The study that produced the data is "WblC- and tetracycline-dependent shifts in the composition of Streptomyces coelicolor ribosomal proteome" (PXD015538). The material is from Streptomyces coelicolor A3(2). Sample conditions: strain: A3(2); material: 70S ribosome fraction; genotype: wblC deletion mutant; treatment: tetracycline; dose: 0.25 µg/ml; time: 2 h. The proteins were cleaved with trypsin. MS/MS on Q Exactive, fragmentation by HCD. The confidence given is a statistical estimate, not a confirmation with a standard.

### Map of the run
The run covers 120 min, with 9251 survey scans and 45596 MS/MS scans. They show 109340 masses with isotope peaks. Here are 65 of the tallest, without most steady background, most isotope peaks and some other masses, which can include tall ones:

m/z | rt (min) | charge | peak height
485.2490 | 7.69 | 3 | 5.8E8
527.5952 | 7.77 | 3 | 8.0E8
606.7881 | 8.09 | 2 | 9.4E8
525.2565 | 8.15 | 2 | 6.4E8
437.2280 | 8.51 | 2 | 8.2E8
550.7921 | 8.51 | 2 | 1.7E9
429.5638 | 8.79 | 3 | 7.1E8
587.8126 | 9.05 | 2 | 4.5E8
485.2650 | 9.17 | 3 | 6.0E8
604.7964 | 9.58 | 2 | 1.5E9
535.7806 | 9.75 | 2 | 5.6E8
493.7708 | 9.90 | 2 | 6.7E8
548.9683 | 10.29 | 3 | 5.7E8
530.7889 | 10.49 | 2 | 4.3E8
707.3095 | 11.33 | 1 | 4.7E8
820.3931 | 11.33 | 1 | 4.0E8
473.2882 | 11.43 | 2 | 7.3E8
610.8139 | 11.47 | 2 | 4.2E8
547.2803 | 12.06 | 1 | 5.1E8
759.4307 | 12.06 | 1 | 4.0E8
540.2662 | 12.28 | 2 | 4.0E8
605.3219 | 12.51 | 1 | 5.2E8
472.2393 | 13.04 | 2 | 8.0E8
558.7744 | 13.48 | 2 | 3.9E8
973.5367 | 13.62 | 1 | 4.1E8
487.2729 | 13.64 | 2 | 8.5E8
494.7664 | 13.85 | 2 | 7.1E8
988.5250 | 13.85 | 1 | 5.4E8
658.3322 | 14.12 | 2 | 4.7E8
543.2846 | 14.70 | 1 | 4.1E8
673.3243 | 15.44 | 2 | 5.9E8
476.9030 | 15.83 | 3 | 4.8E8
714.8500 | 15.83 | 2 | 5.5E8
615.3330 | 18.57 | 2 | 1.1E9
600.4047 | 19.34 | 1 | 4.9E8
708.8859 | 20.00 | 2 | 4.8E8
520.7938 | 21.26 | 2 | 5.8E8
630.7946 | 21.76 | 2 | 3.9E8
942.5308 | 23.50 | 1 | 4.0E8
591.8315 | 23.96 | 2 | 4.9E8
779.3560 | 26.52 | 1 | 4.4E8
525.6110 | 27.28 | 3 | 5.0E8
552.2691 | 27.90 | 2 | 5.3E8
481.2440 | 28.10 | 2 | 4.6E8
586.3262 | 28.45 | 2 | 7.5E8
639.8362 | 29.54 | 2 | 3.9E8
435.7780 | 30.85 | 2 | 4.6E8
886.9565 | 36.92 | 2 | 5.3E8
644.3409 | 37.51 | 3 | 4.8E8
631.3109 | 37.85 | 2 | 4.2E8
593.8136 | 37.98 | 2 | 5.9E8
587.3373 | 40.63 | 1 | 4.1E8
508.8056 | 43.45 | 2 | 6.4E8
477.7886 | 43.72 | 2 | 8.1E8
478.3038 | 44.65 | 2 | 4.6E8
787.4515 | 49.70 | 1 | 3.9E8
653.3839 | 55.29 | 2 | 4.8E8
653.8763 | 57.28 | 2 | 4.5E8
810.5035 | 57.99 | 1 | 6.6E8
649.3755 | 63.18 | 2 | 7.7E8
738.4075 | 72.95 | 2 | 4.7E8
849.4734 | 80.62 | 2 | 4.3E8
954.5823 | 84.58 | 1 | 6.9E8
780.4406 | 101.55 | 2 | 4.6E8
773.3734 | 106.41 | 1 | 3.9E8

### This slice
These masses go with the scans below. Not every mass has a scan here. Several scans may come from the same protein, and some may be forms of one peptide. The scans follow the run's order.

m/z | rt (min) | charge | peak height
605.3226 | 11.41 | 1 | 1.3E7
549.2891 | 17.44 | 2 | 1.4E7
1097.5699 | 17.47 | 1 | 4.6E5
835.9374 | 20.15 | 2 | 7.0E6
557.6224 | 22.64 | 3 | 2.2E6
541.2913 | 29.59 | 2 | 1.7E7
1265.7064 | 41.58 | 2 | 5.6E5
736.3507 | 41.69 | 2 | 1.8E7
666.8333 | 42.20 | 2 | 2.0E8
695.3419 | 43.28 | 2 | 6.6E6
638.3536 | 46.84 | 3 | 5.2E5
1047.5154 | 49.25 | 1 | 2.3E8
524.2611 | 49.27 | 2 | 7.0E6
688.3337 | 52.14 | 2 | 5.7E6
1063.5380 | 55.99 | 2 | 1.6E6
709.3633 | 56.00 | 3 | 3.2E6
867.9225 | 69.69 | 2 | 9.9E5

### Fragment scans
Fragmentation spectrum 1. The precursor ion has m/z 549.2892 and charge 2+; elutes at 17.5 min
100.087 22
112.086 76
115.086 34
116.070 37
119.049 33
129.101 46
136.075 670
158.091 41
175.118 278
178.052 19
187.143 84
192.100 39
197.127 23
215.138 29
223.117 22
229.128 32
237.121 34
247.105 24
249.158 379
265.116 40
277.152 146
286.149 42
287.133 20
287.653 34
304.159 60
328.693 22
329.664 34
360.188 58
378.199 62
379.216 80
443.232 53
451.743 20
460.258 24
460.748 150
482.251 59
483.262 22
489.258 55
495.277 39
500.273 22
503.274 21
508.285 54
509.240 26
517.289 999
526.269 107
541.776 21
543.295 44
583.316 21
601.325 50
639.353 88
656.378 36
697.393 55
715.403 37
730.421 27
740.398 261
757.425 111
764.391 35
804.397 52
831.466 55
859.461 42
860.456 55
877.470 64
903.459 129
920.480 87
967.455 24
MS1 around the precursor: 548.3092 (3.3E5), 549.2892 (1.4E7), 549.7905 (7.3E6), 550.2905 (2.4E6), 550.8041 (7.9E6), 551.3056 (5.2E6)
Peak annotations:
imm R-NH3	112.086
imm Y	136.075
y1-NH3	158.091
y1	175.118
a2	249.158
b2	277.152
y2-H2O	286.149
y2-NH3	287.133
y2	304.159
b3-H2O	360.188
b3	378.199
y3-NH3	443.232
y3	460.258
precursor-CH4SO++	517.289
y4-CH4SO	543.295
y5-CH4SO	656.378
b6-CH4SO	730.421
y6-CH4SO	757.425
y6-NH3	804.397
b7-CH4SO	859.461
y7-NH3	967.455
Best candidate: IYTLM[Oxidation]RER
Reliability: very strong, 98%

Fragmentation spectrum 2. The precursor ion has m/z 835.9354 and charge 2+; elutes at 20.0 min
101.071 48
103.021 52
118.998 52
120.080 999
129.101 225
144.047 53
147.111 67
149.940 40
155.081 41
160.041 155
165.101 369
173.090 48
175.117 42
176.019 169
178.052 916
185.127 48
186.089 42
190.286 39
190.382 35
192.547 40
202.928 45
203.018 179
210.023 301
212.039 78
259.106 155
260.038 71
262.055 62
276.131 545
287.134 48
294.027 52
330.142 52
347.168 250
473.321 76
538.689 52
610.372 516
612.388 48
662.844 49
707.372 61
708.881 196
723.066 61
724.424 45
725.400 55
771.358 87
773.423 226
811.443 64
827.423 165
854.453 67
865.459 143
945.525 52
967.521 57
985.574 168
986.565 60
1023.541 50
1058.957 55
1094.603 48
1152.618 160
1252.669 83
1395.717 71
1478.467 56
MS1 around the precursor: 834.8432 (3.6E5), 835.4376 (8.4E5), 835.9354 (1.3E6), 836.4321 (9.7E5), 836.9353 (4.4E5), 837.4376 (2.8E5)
Peak annotations:
imm Q	101.071
imm F	120.080
y1-H2O	129.101
y1	147.111
int. AT-H2O	155.081
int. AT	173.090
b2-NH3	259.106
b2	276.131
int. TGQ	287.134
b3-NH3	330.142
b3	347.168
y5	610.372
y12++	662.844
y6	725.400
y8	967.521
y13	1395.717
Best candidate: FQAATGQLEN[Deamidated]HGRLK
Reliability: strong, 90%

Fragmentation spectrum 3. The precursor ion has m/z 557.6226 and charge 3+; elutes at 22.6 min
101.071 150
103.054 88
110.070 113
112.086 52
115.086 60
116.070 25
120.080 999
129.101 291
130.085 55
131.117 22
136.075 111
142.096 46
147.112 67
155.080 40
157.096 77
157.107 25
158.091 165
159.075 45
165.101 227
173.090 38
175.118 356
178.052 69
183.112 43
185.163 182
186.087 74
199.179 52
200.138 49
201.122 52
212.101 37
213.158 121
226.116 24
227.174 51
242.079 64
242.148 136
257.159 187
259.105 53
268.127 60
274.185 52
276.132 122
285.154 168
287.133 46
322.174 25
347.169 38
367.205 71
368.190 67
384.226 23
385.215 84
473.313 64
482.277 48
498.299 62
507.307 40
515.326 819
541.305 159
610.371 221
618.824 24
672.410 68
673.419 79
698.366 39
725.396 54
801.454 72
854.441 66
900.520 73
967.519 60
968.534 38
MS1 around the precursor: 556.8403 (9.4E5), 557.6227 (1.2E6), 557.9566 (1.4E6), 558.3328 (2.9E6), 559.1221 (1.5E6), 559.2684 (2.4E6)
Same neutral mass as scan 2, in a different charge state, but 3 min later. Recurring here: that scan's b2, b3, y1, y5, y6 and y8.
Peak annotations:
imm Q	101.071
imm H	110.070
imm R-NH3	112.086
imm F	120.080
y1-H2O	129.101
y1-NH3	130.085
y1	147.112
y3-NH3++	200.138
b2-NH3	259.105
b2	276.132
int. TGQ	287.133
b3	347.169
y4	473.313
y5	610.371
y11-NH3++	618.824
y13++	698.366
y6	725.396
y7	854.441
y8	967.519
Best candidate: FQAATGQLEN[Deamidated]HGRLK
Reliability: very strong, 99%

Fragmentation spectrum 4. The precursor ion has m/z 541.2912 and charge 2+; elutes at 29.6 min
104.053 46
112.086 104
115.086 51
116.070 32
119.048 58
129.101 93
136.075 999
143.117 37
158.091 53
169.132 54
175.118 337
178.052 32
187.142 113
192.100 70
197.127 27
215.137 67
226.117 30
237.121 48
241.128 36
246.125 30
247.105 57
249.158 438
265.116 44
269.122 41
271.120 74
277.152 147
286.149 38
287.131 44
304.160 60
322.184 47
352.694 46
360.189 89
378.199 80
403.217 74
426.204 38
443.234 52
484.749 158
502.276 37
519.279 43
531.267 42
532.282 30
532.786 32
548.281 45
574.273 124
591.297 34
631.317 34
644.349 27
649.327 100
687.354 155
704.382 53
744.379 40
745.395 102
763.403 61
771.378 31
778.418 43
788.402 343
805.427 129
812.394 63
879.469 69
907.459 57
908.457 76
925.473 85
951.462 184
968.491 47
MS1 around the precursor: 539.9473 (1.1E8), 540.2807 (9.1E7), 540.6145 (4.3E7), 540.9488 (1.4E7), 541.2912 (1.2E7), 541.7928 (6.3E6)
Against scan 1, this peptide measures about 16.00 Da lighter. Recurring here: scan 1's b2, b3, y1 and y2.
Peak annotations:
imm M	104.053
imm R-NH3	112.086
imm Y	136.075
y1-NH3	158.091
y1	175.118
int. TL-CO	187.142
int. TL-H2O	197.127
int. TL	215.137
int. YT-CO	237.121
int. YT-H2O	247.105
a2	249.158
int. YT	265.116
b2	277.152
y2-H2O	286.149
y2-NH3	287.131
y2	304.160
y5++	352.694
b3-H2O	360.189
b3	378.199
y6++	403.217
y3-NH3	443.234
y7++	484.749
int. TLMR	502.276
precursor-H2O++	532.282
precursor-H2O++ iso1	532.786
y4-NH3	574.273
y4	591.297
y5-NH3	687.354
y5	704.382
b6	778.418
y6-NH3	788.402
y6	805.427
a7	879.469
b7	907.459
y7-NH3	951.462
y7	968.491
Best candidate: IYTLMRER
Reliability: very strong, 99%

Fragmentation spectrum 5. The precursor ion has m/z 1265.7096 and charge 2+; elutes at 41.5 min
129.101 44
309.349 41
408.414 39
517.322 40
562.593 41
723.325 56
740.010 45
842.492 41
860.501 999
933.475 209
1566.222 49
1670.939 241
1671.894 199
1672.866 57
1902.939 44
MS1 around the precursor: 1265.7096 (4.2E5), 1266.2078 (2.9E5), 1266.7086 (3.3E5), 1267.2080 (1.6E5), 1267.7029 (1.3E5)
Peak annotations: no ion series assigned
Best candidate: no peptide assigned

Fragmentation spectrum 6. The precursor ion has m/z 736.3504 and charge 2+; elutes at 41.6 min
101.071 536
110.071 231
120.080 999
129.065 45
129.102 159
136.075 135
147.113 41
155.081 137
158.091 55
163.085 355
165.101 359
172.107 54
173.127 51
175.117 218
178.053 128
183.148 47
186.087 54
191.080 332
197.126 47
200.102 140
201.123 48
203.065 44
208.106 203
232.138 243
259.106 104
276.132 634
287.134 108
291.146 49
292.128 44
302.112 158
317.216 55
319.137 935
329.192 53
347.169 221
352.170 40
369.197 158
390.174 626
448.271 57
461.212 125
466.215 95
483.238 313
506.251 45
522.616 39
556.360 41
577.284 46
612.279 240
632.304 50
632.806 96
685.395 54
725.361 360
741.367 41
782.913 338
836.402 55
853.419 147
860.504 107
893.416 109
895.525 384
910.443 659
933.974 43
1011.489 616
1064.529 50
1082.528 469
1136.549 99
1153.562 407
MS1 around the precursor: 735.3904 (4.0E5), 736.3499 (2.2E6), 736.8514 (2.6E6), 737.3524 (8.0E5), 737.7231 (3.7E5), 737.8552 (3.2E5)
Peak annotations:
imm Q	101.071
imm H	110.071
imm F	120.080
y1-NH3	158.091
a1	163.085
int. QA-CO	172.107
y1	175.117
int. GQ	186.087
b1	191.080
int. QA	200.102
y2	232.138
int. TGQ	287.134
a2	291.146
b2-NH3	302.112
b2	319.137
y3-NH3	352.170
y3	369.197
b3	390.174
b4	461.212
y4-NH3	466.215
y4	483.238
y9++	506.251
y11++	577.284
y5	612.279
y12-H2O++	632.304
y6	725.361
y7	853.419
y8-NH3	893.416
y8	910.443
y9	1011.489
y10	1082.528
y11	1153.562
Best candidate: [Carbamyl]-FQAATGQLENHGR
Reliability: strong, 90%

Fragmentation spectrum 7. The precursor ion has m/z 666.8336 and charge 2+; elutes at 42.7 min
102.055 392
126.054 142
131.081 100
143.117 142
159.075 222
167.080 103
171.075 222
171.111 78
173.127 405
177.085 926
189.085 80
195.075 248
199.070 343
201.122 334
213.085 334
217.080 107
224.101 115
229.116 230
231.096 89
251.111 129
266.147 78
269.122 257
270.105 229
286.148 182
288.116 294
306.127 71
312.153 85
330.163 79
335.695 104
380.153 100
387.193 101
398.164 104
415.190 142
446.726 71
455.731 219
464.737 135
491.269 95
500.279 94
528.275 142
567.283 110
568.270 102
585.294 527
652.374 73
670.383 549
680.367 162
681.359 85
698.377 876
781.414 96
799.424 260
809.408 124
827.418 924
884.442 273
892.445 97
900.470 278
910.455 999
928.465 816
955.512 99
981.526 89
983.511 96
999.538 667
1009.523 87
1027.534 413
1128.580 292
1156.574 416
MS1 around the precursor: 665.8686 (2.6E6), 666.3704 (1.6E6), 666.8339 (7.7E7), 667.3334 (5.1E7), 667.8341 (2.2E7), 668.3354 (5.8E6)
Peak annotations:
a1	102.055
int. LG-CO	143.117
y2-H2O	159.075
int. LG	171.111
int. TV-CO	173.127
y2	177.085
int. ES-CO	189.085
int. ES-H2O	199.070
int. TV	201.122
int. ET-H2O	213.085
int. ES	217.080
int. VE	229.116
int. ET	231.096
b2-NH3	269.122
b2	286.148
y3-H2O	288.116
y3	306.127
int. ETV-H2O	312.153
int. ETV	330.163
a3	387.193
b3-NH3	398.164
b3	415.190
b8-H2O++	455.731
b8++	464.737
a4	500.279
b4	528.275
b5-H2O	567.283
b5-NH3	568.270
b5	585.294
a6	670.383
b6-H2O	680.367
b6	698.377
a7	799.424
b7-H2O	809.408
b7	827.418
a8	900.470
b8-H2O	910.455
b8	928.465
a9	999.538
b9-H2O	1009.523
b9	1027.534
a10	1128.580
b10	1156.574
Best candidate: ERELGIETVESA
Reliability: very strong, 99%

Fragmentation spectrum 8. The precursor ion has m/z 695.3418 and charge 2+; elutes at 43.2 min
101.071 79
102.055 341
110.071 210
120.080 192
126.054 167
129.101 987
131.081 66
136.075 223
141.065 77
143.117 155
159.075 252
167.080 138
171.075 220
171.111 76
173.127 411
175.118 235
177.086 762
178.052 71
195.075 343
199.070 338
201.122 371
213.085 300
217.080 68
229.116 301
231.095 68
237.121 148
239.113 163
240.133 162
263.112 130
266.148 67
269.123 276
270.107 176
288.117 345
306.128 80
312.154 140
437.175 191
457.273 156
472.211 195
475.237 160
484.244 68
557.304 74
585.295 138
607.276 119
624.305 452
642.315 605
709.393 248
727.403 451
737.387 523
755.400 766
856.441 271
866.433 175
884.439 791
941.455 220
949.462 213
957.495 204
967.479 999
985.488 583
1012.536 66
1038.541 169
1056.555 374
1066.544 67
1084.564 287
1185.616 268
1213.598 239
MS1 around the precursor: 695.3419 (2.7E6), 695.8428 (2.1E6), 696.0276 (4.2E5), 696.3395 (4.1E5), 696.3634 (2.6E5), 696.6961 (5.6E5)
Compared with scan 7, the neutral mass is about 57.02 Da heavier. Shared peaks include that scan's y2 and y3. Shifted by that mass: that scan's b3 to 472.211, b4 to 585.295, b5 to 642.315, b6 to 755.400, b7 to 884.439.
Peak annotations:
imm E	102.055
int. LG-CO	143.117
a1	159.075
int. LG	171.111
int. TV-CO	173.127
y2	177.086
int. ES-H2O	199.070
int. TV	201.122
int. ET-H2O	213.085
int. ES	217.080
int. VE	229.116
int. ET	231.095
y3-H2O	288.117
y3	306.128
b3	472.211
b8-H2O++	484.244
a4	557.304
b4	585.295
b5-H2O	624.305
b5	642.315
a6	727.403
b6-H2O	737.387
b6	755.400
a7	856.441
b7-H2O	866.433
b7	884.439
a8	957.495
b8-H2O	967.479
b8	985.488
a9	1056.555
b9-H2O	1066.544
b9	1084.564
b10	1213.598
Best candidate: [Carbamidomethyl]-ERELGIETVESA
Reliability: weak, 60%
Other possibilities: ERE[Carbamidomethyl]LGIETVESA (very weak, 10%); another sequence or form (very weak, 30%)
Positional isomers that this scan does not fully resolve.

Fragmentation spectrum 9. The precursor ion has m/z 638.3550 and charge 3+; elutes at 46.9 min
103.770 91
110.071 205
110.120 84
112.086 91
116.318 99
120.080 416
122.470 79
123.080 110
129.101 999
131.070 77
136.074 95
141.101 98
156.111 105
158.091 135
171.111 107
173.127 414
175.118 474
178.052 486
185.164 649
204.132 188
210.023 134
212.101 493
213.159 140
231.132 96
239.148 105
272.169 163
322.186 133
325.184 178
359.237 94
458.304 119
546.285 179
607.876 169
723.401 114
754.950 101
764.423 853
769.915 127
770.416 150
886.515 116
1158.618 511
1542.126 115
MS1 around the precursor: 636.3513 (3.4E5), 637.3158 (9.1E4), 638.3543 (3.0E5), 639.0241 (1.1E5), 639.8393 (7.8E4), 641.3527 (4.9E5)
Peak annotations:
imm H	110.071
imm R-NH3	112.086
y1-NH3	158.091
y1	175.118
a2	185.164
b2	213.159
y2	272.169
y4	546.285
y13++	723.401
y10	1158.618
Best candidate: VIAPSSSLPTSLTIHHPR
Reliability: strong, 90%

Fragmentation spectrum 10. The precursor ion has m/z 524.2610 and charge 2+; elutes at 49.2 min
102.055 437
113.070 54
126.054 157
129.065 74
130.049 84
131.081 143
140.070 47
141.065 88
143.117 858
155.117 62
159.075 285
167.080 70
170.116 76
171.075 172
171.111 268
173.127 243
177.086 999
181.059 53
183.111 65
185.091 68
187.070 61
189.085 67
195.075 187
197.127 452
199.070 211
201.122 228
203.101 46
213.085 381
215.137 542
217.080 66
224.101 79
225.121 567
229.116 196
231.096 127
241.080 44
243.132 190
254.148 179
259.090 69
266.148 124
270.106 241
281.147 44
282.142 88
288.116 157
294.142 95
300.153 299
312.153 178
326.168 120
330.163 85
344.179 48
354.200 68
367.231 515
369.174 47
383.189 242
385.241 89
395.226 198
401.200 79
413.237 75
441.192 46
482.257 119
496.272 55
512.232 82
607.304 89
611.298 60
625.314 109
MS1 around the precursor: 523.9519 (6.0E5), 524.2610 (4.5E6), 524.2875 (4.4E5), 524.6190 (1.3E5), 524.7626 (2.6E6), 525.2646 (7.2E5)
Relative to scan 7, the neutral mass is about 285.15 Da lighter. The peaks in common include that scan's y2. Shifted by that mass: that scan's b4 to 243.132 (b2 here), b5 to 300.153 (b3 here), b6 to 413.237 (b4 here).
Peak annotations:
a1	102.055
y2-H2O	159.075
y2	177.086
a2	215.137
b2-H2O	225.121
b2	243.132
b3-H2O	282.142
y3-H2O	288.116
b3	300.153
int. IET-H2O	326.168
int. IET	344.179
b4-H2O	395.226
int. GIET	401.200
b4	413.237
b6-H2O	625.314
Best candidate: ELGIETVESA
Reliability: strong, 90%

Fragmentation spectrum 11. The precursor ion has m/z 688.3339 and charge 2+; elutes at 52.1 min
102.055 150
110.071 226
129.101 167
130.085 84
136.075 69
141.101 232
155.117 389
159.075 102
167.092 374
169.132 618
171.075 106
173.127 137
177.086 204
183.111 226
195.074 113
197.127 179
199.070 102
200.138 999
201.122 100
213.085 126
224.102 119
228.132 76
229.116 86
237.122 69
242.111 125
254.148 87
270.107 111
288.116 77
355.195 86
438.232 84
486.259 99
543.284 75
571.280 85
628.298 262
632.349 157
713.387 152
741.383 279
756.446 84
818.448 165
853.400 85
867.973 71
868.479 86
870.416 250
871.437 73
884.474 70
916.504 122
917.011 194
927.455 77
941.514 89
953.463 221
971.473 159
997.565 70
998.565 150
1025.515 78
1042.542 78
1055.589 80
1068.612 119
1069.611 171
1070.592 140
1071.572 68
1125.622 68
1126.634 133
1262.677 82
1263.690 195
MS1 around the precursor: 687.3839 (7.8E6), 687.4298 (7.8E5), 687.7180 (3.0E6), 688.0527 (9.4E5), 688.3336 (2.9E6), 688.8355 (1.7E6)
Relative to scan 7, the neutral mass is about 43.00 Da heavier. Recurring here: that scan's y2. Shifted by that mass: scan 7's b4 to 571.280, b5 to 628.298, b6 to 741.383, b7 to 870.416, b8 to 971.473.
Peak annotations:
imm E	102.055
y2-H2O	159.075
y2	177.086
y3-H2O	288.116
a4	543.284
b4	571.280
b5	628.298
a6	713.387
b6	741.383
b7-NH3	853.400
b7	870.416
b8-H2O	953.463
b8	971.473
Best candidate: [Carbamyl]-ERELGIETVESA
Reliability: moderate, 80%
Other possibilities: another sequence or form (very weak, 20%)

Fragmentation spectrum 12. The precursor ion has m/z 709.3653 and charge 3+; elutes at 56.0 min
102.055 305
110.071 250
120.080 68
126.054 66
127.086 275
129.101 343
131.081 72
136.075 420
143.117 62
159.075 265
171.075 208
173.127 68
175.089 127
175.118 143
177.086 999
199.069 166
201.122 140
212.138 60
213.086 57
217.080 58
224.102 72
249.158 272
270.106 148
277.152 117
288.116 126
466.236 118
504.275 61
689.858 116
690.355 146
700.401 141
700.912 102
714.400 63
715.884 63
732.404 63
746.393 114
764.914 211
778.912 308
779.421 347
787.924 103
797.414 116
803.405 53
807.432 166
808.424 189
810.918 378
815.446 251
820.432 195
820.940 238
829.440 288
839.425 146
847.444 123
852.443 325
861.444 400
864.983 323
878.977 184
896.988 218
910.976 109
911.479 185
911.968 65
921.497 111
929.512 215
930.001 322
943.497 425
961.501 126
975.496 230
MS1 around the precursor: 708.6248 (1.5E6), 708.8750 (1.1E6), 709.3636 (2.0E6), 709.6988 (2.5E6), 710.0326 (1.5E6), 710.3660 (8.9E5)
Peak annotations:
imm E	102.055
imm Y	136.075
y2-H2O	159.075
y2	177.086
a2	249.158
b2	277.152
y3-H2O	288.116
b11++	689.858
b11++ iso1	690.355
b12++	746.393
b13++	810.918
b14-H2O++	852.443
b14++	861.444
b15++	910.976
b15++ iso1	911.479
b16++	975.496
Best candidate: IYTLM[Oxidation]RERELGIETVESA
Reliability: strong, 90%

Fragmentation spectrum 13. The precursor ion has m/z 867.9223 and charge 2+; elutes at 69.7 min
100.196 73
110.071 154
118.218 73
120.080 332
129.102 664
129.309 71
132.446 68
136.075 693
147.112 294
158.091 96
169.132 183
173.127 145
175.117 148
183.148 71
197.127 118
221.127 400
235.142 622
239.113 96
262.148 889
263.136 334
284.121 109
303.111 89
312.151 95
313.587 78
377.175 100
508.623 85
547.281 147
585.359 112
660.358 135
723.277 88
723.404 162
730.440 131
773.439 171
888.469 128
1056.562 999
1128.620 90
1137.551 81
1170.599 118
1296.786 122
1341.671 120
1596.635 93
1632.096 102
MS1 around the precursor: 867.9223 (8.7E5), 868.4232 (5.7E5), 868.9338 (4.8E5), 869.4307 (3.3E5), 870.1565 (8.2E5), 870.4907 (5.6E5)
Peak annotations:
imm Y	136.075
y1-NH3	158.091
y1	175.117
a2	235.142
y2	262.148
b2	263.136
int. PAD	284.121
int. MGN	303.111
y3	377.175
y5	547.281
y6	660.358
y7	773.439
y8	888.469
y10	1056.562
y11	1170.599
y13	1341.671
Best candidate: YVMGNNPADLLAVDSR
Reliability: very strong, 99%

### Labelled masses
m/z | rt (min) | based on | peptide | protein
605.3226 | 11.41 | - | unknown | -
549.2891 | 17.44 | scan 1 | IYTLM[Oxidation]RER | rpmC
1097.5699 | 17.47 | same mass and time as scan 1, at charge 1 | IYTLM[Oxidation]RER | rpmC
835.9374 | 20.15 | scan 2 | FQAATGQLEN[Deamidated]HGRLK | rpmC
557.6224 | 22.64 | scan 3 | FQAATGQLEN[Deamidated]HGRLK | rpmC
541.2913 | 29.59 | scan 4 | IYTLMRER | rpmC
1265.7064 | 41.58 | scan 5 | unknown | -
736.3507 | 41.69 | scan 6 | [Carbamyl]-FQAATGQLENHGR | rpmC
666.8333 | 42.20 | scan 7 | ERELGIETVESA | rpmC
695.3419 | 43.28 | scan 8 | [Carbamidomethyl]-ERELGIETVESA (uncertain) | rpmC, if the peptide is right
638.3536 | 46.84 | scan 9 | VIAPSSSLPTSLTIHHPR | DSG1 of Homo sapiens, a contaminant
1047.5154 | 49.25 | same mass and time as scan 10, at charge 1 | ELGIETVESA | rpmC
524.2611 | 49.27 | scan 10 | ELGIETVESA | rpmC
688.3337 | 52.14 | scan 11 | [Carbamyl]-ERELGIETVESA (uncertain) | rpmC, if the peptide is right
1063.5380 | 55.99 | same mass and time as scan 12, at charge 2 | IYTLM[Oxidation]RERELGIETVESA | rpmC
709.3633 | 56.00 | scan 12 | IYTLM[Oxidation]RERELGIETVESA | rpmC
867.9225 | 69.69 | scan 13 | YVMGNNPADLLAVDSR | DSG1 of Homo sapiens, a contaminant

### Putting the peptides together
- Scans 1, 2, 3, 4, 6, 7, 10 and 12: 6 peptides of Large ribosomal subunit protein uL29 (rpmC, Q9L0D2). These scans cover residues 34-48 and 57-74 of its 74 residues. Scans 8 and 11 may belong here too.
- Scans 9 and 13: 2 peptides of Desmoglein-1 (DSG1, Q02413, Homo sapiens), a common contaminant. These scans cover residues 423-438 and 898-915 of its 1049 residues.